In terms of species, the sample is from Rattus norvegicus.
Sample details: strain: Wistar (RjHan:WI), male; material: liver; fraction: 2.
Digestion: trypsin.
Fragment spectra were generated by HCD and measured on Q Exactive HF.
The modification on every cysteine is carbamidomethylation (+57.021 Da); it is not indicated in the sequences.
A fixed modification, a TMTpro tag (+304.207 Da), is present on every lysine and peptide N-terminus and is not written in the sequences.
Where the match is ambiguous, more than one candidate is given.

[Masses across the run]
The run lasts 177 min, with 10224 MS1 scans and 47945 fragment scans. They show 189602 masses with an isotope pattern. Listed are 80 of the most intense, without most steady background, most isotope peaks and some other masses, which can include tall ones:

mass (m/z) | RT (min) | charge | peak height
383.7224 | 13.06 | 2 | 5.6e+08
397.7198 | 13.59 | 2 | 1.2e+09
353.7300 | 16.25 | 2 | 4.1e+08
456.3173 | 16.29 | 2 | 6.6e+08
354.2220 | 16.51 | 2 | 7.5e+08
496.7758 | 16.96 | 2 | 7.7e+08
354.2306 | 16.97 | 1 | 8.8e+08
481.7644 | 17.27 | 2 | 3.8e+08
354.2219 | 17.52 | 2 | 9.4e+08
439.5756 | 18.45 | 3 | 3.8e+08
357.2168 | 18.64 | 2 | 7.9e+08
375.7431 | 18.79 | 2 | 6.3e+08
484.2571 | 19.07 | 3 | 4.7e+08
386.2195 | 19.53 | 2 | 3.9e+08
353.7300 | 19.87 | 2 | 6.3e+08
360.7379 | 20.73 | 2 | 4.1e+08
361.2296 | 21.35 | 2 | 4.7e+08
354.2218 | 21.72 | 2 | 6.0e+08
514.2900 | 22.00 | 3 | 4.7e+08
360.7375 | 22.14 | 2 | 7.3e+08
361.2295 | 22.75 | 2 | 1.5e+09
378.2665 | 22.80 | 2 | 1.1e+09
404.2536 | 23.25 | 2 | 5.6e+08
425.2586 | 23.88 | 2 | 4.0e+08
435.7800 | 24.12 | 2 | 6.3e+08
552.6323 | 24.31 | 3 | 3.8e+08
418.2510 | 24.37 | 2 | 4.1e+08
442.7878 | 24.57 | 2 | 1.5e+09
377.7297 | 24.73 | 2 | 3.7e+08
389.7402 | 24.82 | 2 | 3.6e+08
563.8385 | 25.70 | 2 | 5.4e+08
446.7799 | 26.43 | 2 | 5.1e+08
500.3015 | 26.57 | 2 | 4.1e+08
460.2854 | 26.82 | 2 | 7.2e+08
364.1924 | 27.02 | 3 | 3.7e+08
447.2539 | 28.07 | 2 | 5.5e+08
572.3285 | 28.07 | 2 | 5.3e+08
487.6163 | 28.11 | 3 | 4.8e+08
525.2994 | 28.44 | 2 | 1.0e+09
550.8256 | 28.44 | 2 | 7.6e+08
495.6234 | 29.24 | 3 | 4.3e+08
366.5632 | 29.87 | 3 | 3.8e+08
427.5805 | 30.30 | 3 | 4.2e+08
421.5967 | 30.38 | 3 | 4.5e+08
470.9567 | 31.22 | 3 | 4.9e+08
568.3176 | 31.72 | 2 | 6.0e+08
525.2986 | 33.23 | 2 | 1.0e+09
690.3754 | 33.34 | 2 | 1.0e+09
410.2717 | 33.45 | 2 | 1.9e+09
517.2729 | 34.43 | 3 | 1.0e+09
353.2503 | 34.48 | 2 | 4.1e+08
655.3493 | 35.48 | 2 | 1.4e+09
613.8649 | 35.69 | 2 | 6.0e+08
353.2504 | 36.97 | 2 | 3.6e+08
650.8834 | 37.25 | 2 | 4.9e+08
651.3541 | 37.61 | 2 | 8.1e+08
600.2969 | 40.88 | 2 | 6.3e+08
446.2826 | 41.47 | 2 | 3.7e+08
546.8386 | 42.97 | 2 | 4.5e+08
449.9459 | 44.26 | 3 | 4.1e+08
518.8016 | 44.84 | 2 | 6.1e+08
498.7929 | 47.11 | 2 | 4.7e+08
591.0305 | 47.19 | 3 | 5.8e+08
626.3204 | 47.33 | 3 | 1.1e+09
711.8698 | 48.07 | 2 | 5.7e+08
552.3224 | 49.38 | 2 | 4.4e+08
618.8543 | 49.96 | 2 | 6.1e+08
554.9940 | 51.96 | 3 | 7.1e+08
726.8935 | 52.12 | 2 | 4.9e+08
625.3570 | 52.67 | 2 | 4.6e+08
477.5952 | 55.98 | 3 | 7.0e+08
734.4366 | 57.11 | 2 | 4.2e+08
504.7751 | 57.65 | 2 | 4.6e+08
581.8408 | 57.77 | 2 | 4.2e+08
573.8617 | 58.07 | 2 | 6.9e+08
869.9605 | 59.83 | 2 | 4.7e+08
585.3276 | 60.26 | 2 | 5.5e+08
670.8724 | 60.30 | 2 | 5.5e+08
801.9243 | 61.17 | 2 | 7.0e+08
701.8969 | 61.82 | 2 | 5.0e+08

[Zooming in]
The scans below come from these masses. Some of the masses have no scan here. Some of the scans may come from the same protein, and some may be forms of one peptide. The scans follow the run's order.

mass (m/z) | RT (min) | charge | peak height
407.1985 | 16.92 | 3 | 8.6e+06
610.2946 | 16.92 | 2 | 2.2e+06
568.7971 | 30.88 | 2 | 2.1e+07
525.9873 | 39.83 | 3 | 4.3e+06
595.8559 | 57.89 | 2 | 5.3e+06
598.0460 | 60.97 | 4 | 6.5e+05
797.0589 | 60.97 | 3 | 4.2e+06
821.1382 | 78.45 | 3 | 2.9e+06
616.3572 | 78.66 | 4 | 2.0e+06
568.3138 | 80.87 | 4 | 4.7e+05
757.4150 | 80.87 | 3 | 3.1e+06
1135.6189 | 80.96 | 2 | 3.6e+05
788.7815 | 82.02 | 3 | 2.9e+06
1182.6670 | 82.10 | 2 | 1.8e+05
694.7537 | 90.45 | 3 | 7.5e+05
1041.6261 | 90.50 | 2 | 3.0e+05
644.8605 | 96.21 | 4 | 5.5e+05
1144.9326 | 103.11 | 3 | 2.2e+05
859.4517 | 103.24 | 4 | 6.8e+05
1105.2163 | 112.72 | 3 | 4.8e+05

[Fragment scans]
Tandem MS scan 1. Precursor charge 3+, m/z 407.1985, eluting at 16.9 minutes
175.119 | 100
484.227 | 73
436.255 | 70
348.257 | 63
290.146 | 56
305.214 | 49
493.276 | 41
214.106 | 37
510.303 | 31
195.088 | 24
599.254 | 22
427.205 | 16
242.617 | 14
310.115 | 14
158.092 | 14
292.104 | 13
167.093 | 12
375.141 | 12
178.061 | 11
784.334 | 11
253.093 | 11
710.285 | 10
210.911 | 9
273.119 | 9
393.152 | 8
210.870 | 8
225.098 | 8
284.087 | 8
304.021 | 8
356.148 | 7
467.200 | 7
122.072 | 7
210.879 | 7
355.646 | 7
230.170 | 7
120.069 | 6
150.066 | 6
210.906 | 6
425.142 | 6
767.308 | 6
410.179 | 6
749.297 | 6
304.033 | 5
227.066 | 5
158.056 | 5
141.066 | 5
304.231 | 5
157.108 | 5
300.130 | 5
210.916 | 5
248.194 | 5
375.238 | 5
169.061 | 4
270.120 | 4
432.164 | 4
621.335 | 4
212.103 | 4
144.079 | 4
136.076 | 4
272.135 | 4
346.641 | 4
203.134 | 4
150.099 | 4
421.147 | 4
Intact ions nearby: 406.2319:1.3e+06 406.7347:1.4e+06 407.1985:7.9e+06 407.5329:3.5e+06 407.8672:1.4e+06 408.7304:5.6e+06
Identified fragments:
ion	m/z
y1	175.119
y2	290.146
y3	427.205
y3^2+	214.106
y4	484.227
y4^2+	242.617
y5	599.254
y5^2+	300.130
y7	784.334
b1	436.255
b2	493.276
b3	621.335
y1-H2O	157.108
y1-NH3	158.092
y2-H2O	272.135
y2-NH3	273.119
y3-NH3	410.179
y4-NH3	467.200
y6-NH3	710.285
y6-NH3^2+	355.646
y7-NH3	767.308
int(GH-CO)	167.093
int(GH)	195.088
int(HD-CO)	225.098
int(HD)	253.093
int(DGH)	310.115
int(DGHD)	425.142
tag ion	305.214
Possible peptides:
* MGQDGHDR - 99%

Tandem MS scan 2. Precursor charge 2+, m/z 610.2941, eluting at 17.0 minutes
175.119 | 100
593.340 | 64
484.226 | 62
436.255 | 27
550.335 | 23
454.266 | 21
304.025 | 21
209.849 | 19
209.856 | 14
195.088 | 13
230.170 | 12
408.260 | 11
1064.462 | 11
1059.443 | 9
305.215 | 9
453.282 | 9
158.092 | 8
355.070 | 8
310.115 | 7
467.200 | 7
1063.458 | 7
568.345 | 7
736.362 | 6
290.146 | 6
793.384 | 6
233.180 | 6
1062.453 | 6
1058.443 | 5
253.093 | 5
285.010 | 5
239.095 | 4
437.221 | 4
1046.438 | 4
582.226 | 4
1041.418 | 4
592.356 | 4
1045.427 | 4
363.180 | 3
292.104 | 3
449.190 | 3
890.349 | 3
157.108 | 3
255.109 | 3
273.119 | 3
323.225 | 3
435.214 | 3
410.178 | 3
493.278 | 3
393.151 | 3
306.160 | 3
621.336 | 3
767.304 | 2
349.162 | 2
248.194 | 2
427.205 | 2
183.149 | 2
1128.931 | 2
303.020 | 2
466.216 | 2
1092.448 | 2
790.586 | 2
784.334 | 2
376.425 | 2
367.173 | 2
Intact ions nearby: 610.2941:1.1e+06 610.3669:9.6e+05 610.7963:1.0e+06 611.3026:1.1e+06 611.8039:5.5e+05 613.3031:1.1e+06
The same neutral mass as scan 1, in a different charge state and at about the same time. Recurring here: scan 1's b1, b2, b3, y1, y2, y3, y4 and y7.
Identified fragments:
ion	m/z
y1	175.119
y2	290.146
y3	427.205
y4	484.226
y7	784.334
b1	436.255
b2	493.278
b3	621.336
b4	736.362
b5	793.384
y1-H2O	157.108
y1-NH3	158.092
y2-NH3	273.119
y3-NH3	410.178
y4-H2O	466.216
y4-NH3	467.200
y5-NH3	582.226
y7-NH3	767.304
a1	408.260
a3	593.340
int(GH)	195.088
int(HD)	253.093
int(DGH)	310.115
tag ion	305.215
Possible peptides:
* MGQDGHDR - 99%

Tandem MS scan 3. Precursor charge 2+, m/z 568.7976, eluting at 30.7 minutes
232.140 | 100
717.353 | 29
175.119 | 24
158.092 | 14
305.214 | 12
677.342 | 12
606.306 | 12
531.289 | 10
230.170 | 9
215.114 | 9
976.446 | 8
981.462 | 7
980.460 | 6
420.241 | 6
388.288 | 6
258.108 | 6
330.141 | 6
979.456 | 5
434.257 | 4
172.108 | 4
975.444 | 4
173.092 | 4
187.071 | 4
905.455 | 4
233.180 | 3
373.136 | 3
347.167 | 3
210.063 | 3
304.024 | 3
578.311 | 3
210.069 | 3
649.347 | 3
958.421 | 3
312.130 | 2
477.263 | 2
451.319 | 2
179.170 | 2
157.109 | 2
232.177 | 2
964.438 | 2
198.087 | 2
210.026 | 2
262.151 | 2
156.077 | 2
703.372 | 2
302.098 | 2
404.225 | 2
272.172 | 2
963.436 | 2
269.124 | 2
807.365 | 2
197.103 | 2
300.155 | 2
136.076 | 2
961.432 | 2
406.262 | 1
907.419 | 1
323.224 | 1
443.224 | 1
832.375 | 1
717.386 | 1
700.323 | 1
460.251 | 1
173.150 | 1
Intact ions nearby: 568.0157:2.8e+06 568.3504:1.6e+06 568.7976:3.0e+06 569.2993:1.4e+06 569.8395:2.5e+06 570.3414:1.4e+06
Identified fragments:
ion	m/z
y1	175.119
y2	232.140
y3	347.167
y4	460.251
y5	531.289
y7	717.353
b1	420.241
b2	477.263
b3	606.306
b4	677.342
b6	905.455
y1-H2O	157.109
y1-NH3	158.092
y2-NH3	215.114
y3-NH3	330.141
y4-NH3	443.224
y7-NH3	700.323
a3	578.311
a4	649.347
int(GE)	187.071
int(GEA)	258.108
int(AID)	300.155
tag ion	305.214
Possible peptides:
* DGEAIDGR - 99%

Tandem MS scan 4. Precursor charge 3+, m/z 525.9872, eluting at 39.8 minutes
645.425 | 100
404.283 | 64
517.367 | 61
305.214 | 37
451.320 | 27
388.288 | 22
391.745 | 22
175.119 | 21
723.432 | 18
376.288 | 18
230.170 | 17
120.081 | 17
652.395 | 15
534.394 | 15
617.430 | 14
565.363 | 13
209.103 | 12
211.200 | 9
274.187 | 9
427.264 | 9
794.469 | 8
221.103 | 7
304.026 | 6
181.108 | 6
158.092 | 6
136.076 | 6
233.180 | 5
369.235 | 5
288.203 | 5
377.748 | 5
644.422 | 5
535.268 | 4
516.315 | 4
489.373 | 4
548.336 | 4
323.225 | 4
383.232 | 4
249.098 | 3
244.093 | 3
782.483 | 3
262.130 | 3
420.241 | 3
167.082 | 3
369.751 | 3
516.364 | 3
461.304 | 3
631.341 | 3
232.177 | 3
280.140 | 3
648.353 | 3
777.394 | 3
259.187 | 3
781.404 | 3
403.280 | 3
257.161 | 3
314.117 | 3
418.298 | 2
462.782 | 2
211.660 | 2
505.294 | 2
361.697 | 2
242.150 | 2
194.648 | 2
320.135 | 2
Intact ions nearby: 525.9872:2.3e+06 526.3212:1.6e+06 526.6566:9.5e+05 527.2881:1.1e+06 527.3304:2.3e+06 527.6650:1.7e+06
Identified fragments:
ion	m/z
y1	451.320
y2	565.363
y3	652.395
y4	723.432
y5	794.469
b1	404.283
b2	517.367
b3	645.425
b4	782.483
b4^2+	391.745
b5^2+	427.264
b6^2+	462.782
y2-NH3	548.336
b4-NH3^2+	383.232
a1	376.288
a2	489.373
a3	617.430
int(HA-CO)	181.108
int(HA)	209.103
int(LQ)	242.150
int(HAA)	280.140
tag ion	305.214
Possible peptides:
* VLQHAASNK - 99%

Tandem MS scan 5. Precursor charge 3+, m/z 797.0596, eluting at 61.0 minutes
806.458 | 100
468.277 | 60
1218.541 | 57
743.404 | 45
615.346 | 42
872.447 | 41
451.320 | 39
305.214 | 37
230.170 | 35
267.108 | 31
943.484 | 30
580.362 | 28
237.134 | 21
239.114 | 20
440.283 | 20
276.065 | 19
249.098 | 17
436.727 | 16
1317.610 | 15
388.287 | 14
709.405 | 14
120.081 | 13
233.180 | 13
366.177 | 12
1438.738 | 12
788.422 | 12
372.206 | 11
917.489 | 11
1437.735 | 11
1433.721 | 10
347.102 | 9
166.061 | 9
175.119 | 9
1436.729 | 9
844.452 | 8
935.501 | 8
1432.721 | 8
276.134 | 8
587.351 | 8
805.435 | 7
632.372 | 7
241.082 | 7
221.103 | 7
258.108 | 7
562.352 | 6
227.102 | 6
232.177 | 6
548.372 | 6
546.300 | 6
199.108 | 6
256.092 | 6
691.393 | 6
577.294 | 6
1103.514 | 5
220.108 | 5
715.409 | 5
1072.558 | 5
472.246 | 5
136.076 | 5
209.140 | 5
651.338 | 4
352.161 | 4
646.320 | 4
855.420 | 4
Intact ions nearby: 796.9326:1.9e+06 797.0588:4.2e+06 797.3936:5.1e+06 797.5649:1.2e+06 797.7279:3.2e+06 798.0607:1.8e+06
Identified fragments:
ion	m/z
y1	451.320
y2	580.362
y3	709.405
y4	806.458
y5	935.501
y6	1072.558
b1	468.277
b2	615.346
b3	743.404
b4	872.447
b5	943.484
b6	1103.514
b7	1218.541
b8	1317.610
y2-H2O	562.352
y3-H2O	691.393
y5-H2O	917.489
b4-NH3	855.420
a1	440.283
a2	587.351
a3	715.409
a4	844.452
int(EP-CO)	199.108
int(VH-CO)	209.140
int(EP)	227.102
int(VH)	237.134
int(HE-CO)	239.114
int(HE-H2O)	249.098
int(QE)	258.108
int(HE)	267.108
int(CD)	276.065
int(FQ)	276.134
int(ACD)	347.102
int(DVH)	352.161
int(VHE)	366.177
immonium F	120.081
immonium Y	136.076
tag ion	305.214
Possible peptides:
* YFQEACDVHEPEEK - 99%

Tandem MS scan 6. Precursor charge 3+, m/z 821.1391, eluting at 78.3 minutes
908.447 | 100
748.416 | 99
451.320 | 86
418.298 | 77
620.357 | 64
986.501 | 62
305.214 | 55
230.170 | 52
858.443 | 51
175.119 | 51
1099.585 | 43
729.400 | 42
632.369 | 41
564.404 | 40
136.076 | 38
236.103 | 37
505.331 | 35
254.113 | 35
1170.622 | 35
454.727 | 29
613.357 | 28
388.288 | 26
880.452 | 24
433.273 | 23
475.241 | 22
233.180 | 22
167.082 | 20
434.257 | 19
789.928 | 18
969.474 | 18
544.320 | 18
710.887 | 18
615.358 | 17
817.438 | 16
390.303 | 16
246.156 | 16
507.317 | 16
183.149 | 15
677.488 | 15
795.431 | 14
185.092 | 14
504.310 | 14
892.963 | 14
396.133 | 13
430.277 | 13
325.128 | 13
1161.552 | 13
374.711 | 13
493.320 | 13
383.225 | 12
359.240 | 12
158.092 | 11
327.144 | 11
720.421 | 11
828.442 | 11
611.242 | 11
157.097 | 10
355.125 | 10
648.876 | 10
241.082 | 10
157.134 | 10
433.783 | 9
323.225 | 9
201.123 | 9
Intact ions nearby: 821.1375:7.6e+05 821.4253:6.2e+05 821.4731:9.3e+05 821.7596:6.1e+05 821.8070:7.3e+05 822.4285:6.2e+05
Identified fragments:
ion	m/z
y1	451.320
y2	564.404
y3	677.488
b1	434.257
b2^2+	433.783
b3^2+	507.317
b5^2+	613.357
b6^2+	648.876
b9^2+	828.442
b10^2+	892.963
tag ion	305.214
Possible peptides:
* EKFPDATEEELLK - 99%

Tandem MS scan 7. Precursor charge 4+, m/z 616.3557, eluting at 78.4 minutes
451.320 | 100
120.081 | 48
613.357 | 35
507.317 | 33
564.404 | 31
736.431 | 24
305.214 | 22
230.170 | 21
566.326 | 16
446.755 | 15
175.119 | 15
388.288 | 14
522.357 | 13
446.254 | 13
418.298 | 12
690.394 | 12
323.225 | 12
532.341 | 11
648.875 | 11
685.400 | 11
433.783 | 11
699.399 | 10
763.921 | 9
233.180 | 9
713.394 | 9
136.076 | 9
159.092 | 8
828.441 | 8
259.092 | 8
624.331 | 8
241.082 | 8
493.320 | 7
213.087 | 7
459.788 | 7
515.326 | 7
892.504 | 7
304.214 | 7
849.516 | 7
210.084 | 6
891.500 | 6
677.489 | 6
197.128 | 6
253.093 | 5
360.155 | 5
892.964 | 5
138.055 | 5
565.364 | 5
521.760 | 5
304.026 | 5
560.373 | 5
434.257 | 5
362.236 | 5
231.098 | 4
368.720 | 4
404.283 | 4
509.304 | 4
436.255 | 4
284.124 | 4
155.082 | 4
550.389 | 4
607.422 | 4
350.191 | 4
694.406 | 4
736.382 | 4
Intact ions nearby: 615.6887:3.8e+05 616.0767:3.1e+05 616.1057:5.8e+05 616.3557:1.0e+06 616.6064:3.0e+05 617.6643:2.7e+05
Identified fragments:
ion	m/z
y1	451.320
y2	564.404
y3	677.489
b1	434.257
b2^2+	433.783
b3^2+	507.317
b5^2+	613.357
b6^2+	648.875
b7^2+	699.399
b8^2+	763.921
b9^2+	828.441
b10^2+	892.964
b7-H2O^2+	690.394
int(PD)	213.087
int(TE)	231.098
int(EE-H2O)	241.082
int(EE)	259.092
int(PDA)	284.124
int(FPD)	360.155
immonium F	120.081
tag ion	305.214
Possible peptides:
* EKFPDATEEELLK at M+1 - 99%

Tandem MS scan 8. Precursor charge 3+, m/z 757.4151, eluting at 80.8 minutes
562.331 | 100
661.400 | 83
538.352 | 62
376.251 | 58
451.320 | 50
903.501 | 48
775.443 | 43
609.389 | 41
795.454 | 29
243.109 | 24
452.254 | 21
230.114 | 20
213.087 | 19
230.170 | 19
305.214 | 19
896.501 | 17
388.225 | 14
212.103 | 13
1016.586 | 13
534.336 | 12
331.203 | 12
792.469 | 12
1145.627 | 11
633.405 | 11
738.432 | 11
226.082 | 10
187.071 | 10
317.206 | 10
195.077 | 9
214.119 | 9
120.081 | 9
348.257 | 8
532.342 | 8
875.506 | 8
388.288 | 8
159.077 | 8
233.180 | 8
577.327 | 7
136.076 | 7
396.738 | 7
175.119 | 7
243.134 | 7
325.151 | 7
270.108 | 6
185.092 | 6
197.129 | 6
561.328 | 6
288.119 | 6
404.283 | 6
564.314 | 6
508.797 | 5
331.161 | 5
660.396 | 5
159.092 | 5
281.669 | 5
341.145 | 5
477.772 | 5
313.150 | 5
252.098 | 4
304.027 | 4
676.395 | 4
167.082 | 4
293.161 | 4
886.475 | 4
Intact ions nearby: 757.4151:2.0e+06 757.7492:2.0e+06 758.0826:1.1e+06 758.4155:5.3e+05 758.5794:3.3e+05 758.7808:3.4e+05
Identified fragments:
ion	m/z
y1	451.320
y2	538.352
y3	609.389
y4	738.432
y5	795.454
y6	896.501
b1	376.251
b2	562.331
b3	661.400
b4	775.443
b5	903.501
b6	1016.586
b7	1145.627
b5-NH3	886.475
a1	348.257
a2	534.336
a3	633.405
a5	875.506
int(TG)	159.077
int(GE)	187.071
int(TQ-H2O)	212.103
int(VN)	214.119
int(TQ)	230.114
int(NQ)	243.109
int(LE)	243.134
int(TGE-H2O)	270.108
int(TGE)	288.119
int(TQT-H2O)	313.150
int(TQT)	331.161
immonium W	159.092
tag ion	305.214
Possible peptides:
* AWVNQLETQTGEASK - 99%

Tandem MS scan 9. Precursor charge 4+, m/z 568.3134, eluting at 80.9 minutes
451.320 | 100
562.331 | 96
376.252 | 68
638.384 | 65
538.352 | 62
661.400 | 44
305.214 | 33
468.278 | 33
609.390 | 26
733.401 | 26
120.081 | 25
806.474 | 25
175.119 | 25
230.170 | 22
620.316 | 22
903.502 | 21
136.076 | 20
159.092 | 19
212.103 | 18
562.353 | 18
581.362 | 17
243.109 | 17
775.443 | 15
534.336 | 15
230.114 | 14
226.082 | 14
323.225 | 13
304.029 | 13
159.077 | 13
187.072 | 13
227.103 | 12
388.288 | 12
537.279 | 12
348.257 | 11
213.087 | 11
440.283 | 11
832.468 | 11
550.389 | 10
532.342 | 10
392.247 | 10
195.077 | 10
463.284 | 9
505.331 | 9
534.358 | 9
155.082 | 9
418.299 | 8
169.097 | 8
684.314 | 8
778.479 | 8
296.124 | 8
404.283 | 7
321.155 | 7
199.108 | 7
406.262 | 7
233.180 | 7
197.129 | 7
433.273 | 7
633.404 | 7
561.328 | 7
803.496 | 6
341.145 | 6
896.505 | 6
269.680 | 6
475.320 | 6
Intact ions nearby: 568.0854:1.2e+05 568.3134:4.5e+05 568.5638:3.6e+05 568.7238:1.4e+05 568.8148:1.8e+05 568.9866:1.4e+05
The same neutral mass as scan 8, in a different charge state and at about the same time. Recurring here: scan 8's b2, b3, b4, b5, y1, y2, y3 and y6.
Identified fragments:
ion	m/z
y1	451.320
y2	538.352
y2^2+	269.680
y3	609.390
y6	896.505
b1	376.252
b2	562.331
b3	661.400
b4	775.443
b5	903.502
a1	348.257
a2	534.336
a3	633.404
int(TG)	159.077
int(GE)	187.072
int(TQ-H2O)	212.103
int(TQ)	230.114
int(NQ)	243.109
immonium W	159.092
tag ion	305.214
Possible peptides:
* AWVNQLETQTGEASK - 99%

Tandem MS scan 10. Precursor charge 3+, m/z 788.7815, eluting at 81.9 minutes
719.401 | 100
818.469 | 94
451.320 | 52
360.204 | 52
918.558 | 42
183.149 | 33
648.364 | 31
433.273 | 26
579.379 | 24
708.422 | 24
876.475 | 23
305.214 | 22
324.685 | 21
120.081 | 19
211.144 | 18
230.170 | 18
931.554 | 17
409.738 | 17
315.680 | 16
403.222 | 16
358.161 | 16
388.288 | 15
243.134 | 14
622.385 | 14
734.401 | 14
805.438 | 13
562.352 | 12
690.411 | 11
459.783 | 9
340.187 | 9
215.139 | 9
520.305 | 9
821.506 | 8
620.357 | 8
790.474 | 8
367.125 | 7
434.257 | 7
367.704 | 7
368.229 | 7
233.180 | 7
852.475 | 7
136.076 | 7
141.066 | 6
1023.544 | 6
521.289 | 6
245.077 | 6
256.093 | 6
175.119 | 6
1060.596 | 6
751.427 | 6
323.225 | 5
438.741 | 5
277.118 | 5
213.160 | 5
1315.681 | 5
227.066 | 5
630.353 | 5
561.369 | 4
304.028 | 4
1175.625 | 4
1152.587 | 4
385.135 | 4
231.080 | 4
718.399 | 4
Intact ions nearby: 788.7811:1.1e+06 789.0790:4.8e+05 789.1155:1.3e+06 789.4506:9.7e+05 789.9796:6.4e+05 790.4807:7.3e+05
Identified fragments:
ion	m/z
y1	451.320
y2	579.379
y3	708.422
y4	821.506
y5	918.558
y5^2+	459.783
b1	433.273
b2	520.305
b3	648.364
b4	719.401
b5	818.469
b6	931.554
b7	1060.596
b8	1175.625
y2-H2O	561.369
y2-NH3	562.352
y3-H2O	690.411
b3-H2O	630.353
b10-H2O	1315.681
a5	790.474
int(LP-CO)	183.149
int(LP)	211.144
int(VI)	213.160
int(IE-CO)	215.139
int(ED-H2O)	227.066
int(IE)	243.134
int(ED)	245.077
int(PLE)	340.187
int(IED)	358.161
tag ion	305.214
Possible peptides:
* QSQAVIEDASLPLEQK - 99%

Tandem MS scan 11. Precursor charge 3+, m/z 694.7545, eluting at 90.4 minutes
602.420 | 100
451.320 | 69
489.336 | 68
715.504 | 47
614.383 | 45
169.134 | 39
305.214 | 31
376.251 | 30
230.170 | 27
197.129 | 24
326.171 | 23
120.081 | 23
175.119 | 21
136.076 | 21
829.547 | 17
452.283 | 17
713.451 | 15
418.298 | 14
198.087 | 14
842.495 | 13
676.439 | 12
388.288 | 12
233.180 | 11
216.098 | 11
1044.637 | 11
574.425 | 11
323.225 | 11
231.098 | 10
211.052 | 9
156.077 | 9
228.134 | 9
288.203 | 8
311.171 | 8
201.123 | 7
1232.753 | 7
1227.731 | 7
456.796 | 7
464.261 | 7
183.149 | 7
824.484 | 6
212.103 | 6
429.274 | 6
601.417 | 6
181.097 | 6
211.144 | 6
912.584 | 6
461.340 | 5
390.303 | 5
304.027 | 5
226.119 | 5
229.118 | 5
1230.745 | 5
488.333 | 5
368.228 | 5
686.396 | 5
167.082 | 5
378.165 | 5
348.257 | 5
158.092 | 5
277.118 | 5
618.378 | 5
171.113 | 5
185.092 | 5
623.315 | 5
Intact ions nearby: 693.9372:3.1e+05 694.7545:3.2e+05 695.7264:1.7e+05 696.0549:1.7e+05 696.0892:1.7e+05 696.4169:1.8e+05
Identified fragments:
ion	m/z
y1	451.320
y2	614.383
y3	713.451
y4	842.495
b1	376.251
b2	489.336
b3	602.420
b4	715.504
b5	829.547
b7	1044.637
y4-H2O	824.484
b6-H2O	912.584
a1	348.257
a2	461.340
a3	574.425
int(PV-CO)	169.134
int(PV)	197.129
int(NT-H2O)	198.087
int(VE-CO)	201.123
int(NP)	212.103
int(NT)	216.098
int(IN)	228.134
int(VE)	229.118
int(NPV)	311.171
int(PVE)	326.171
immonium Y	136.076
tag ion	305.214
Possible peptides:
* ALIINTNPVEVYK - 99%

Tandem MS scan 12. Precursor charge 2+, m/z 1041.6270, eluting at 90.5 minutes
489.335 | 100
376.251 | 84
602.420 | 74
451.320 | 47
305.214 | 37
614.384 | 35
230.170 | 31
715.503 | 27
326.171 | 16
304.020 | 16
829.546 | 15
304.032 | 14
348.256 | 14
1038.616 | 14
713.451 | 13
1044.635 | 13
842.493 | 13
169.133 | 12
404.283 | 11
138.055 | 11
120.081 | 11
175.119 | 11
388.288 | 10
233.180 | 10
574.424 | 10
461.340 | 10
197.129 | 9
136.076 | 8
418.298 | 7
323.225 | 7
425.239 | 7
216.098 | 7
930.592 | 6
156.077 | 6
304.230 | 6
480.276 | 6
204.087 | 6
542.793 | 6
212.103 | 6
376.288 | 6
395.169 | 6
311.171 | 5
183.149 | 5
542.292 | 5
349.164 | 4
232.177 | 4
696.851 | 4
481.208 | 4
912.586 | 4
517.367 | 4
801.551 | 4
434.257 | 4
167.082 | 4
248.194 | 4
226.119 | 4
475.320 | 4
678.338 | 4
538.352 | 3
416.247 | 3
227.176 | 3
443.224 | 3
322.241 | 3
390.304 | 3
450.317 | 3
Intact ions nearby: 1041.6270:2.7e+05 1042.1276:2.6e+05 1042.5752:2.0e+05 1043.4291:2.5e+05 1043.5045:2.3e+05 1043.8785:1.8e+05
The same neutral mass as scan 11, in a different charge state and at about the same time. The peaks in common include scan 11's b3, b4, b5, b7, y1, y2, y3 and y4.
Identified fragments:
ion	m/z
y1	451.320
y2	614.384
y3	713.451
y4	842.493
y6	1038.616
b1	376.251
b2	489.335
b3	602.420
b4	715.503
b5	829.546
b6	930.592
b7	1044.635
b6-H2O	912.586
a1	348.256
a2	461.340
a3	574.424
a5	801.551
int(PV-CO)	169.133
int(PV)	197.129
int(NP)	212.103
int(NT)	216.098
int(LI)	227.176
int(NPV)	311.171
int(PVE)	326.171
int(PVEV)	425.239
int(INTN)	443.224
immonium Y	136.076
tag ion	305.214
Possible peptides:
* ALIINTNPVEVYK - 99%

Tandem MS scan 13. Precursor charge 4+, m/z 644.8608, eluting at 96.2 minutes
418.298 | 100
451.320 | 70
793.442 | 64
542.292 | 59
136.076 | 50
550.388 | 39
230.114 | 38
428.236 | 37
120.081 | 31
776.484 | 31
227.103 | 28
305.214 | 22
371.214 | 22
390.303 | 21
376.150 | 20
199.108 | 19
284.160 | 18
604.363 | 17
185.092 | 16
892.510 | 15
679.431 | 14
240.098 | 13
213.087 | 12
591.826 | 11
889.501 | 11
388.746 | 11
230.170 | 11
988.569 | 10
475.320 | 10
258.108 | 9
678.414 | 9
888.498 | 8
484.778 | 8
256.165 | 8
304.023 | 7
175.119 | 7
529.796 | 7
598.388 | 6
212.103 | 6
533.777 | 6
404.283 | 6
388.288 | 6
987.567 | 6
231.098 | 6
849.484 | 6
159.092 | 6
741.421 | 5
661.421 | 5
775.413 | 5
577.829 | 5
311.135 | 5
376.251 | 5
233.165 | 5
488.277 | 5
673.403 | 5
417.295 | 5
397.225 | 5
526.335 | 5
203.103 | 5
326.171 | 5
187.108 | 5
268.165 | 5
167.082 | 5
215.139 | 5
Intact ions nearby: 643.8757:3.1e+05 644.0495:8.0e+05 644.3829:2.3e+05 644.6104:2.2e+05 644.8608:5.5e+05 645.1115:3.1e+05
Identified fragments:
ion	m/z
y1	451.320
y2	550.388
y3	679.431
y4	776.484
y4^2+	388.746
b1	418.298
b3	678.414
b4	793.442
b5	892.510
y3-H2O	661.421
a1	390.303
int(TT-H2O)	185.092
int(PE-CO)	199.108
int(TT)	203.103
int(TE-H2O)	213.087
int(LT)	215.139
int(PE)	227.103
int(EQ-CO)	230.114
int(TE)	231.098
int(EQ-H2O)	240.098
int(EQ)	258.108
int(PEV)	326.171
int(PYD)	376.150
immonium Y	136.076
tag ion	305.214
Possible peptides:
* LPYDVTTEQALTYPEVK at M+1 - 99%

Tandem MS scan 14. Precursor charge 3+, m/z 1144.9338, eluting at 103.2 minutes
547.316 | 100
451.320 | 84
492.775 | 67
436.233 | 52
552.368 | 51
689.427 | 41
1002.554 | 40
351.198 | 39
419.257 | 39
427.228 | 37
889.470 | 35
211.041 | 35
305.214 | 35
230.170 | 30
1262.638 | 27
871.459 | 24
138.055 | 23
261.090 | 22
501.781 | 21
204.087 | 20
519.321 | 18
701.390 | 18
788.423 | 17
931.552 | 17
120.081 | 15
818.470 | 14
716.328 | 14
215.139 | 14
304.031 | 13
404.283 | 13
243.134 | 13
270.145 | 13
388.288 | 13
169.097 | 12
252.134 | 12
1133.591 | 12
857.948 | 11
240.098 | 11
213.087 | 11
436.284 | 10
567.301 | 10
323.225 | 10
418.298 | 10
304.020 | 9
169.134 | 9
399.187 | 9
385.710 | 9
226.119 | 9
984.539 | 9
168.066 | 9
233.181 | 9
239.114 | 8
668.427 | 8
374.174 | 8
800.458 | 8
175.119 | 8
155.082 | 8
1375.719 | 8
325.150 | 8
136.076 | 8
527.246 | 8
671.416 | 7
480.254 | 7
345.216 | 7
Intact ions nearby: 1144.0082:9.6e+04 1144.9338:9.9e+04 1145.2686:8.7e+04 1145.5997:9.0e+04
Identified fragments:
ion	m/z
y1	451.320
y2	552.368
y3	689.427
y3^2+	345.216
y4	818.470
y5	931.552
y12^2+	857.948
b1	419.257
b2	547.316
b4	701.390
b5	788.423
b6	889.470
b7	1002.554
b8	1133.591
b9	1262.638
b10	1375.719
y3-H2O	671.416
y4-H2O	800.458
b6-H2O	871.459
b7-H2O	984.539
a2	519.321
int(PG)	155.082
int(PA)	169.097
int(TL)	215.139
int(QP)	226.119
int(HT)	239.114
int(EI)	243.134
int(TPA-H2O)	252.134
int(ME)	261.090
int(TPA)	270.145
int(LME)	374.174
int(ETPA)	399.187
int(PATEQ)	527.246
tag ion	305.214
Possible peptides:
* NQPGSTLMEILETPATEQQELEHTK - 99%

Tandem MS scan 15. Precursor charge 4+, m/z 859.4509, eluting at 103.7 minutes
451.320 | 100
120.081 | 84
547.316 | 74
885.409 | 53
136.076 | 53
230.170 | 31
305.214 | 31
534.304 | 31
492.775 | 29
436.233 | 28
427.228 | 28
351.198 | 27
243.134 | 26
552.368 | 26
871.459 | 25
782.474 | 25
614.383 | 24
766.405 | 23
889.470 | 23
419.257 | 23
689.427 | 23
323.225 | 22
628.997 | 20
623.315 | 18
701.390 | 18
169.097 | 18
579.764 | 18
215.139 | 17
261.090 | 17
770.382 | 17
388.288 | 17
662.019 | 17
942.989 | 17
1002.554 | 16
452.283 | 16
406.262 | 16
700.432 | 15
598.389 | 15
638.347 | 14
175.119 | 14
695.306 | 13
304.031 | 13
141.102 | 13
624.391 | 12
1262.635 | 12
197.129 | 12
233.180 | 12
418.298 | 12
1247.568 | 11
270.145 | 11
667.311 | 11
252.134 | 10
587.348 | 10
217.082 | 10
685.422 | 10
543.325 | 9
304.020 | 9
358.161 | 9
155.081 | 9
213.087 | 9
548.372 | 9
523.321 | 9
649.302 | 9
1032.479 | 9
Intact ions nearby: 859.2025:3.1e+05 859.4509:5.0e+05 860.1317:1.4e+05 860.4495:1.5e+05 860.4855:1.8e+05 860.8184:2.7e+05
Identified fragments:
ion	m/z
y1	451.320
y2	552.368
y3	689.427
b1	419.257
b2	547.316
b4	701.390
b6	889.470
b7	1002.554
b9	1262.635
b6-H2O	871.459
int(TPA-H2O)	252.134
int(TPA)	270.145
tag ion	305.214
Possible peptides:
* NQPGSTLMEILETPATEQQELEHTK at M+2 - 85%
* something else - 15%

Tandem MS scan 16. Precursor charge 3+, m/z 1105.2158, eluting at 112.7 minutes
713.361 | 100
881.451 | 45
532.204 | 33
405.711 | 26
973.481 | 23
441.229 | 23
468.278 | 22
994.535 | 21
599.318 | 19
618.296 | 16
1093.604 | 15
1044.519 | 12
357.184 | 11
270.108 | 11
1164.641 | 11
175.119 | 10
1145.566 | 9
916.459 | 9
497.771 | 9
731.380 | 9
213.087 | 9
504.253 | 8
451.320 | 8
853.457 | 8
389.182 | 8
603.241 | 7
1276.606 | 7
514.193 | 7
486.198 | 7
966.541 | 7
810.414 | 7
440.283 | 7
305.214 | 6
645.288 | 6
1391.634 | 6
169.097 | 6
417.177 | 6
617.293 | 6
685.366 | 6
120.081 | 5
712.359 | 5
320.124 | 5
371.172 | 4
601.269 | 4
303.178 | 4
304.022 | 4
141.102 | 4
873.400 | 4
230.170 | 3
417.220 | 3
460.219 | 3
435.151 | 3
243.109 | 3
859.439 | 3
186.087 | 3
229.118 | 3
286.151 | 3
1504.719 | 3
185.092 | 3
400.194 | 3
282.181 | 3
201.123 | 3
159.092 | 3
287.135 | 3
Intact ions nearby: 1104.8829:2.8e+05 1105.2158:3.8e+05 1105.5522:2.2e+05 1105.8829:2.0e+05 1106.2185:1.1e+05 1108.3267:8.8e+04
Identified fragments:
ion	m/z
y1	175.119
y2	303.178
y3	417.220
y4	504.253
y5	618.296
y6	731.380
y7	859.439
y8	916.459
y9	973.481
y10	1044.519
y11	1145.566
y12	1276.606
y13	1391.634
y14	1504.719
b1	468.278
b2	599.318
b3	713.361
b4	810.414
b5	881.451
b6	994.535
b7	1093.604
b8	1164.641
y2-NH3	286.151
y3-NH3	400.194
y5-NH3	601.269
y6-H2O^2+	357.184
a1	440.283
a3	685.366
a5	853.457
a6	966.541
int(PA-CO)	141.102
int(PA)	169.097
int(PD-CO)	185.092
int(GQ)	186.087
int(DI-CO)	201.123
int(PD)	213.087
int(DI)	229.118
int(NQ)	243.109
int(PDG)	270.108
int(PAI)	282.181
int(TAGG)	287.135
int(DGF)	320.124
int(PDGF)	417.177
int(DGFD)	435.151
int(PDGFD)	532.204
int(PDGFDI)	645.288
immonium F	120.081
tag ion	305.214
Possible peptides:
* YMNPAIVAPDGFDIIDMTAGGQINSNQR at M+1 - 99%

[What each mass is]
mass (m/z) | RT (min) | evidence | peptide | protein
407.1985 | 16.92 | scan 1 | MGQDGHDR | Mmut
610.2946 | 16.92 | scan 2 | MGQDGHDR | Mmut
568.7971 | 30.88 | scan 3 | DGEAIDGR | Iqgap2
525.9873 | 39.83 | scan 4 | VLQHAASNK | Iqgap2
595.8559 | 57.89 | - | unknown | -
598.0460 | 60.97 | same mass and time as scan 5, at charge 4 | YFQEACDVHEPEEK | Iqgap2
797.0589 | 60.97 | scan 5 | YFQEACDVHEPEEK | Iqgap2
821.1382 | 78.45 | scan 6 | EKFPDATEEELLK | Iqgap2
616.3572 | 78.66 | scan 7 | EKFPDATEEELLK at M+1 | Iqgap2
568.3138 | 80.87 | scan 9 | AWVNQLETQTGEASK | Iqgap2
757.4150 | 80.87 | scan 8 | AWVNQLETQTGEASK | Iqgap2
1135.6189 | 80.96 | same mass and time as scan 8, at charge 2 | AWVNQLETQTGEASK | Iqgap2
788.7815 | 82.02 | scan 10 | QSQAVIEDASLPLEQK | Iqgap2
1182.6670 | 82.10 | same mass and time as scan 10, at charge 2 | QSQAVIEDASLPLEQK | Iqgap2
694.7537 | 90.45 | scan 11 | ALIINTNPVEVYK | Iqgap2
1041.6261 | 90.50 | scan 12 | ALIINTNPVEVYK | Iqgap2
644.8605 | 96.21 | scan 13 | LPYDVTTEQALTYPEVK at M+1 | Iqgap2
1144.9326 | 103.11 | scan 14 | NQPGSTLMEILETPATEQQELEHTK | Iqgap2
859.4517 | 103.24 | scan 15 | NQPGSTLMEILETPATEQQELEHTK at M+2 | Iqgap2
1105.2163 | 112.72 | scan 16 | YMNPAIVAPDGFDIIDMTAGGQINSNQR at M+1 | Iqgap2

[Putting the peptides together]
- Scans 3, 4, 5, 6, 7, 8, 9, 10, 11, 12, 13, 14, 15 and 16: 10 peptides of IQ motif containing GTPase activating protein 2 (Iqgap2, A0A8I6AM38). These scans cover residues 997-1041, 1086-1098, 1108-1135, 1144-1152, 1178-1191, 1290-1297, 1313-1337 and 1355-1370 of its 1575 residues.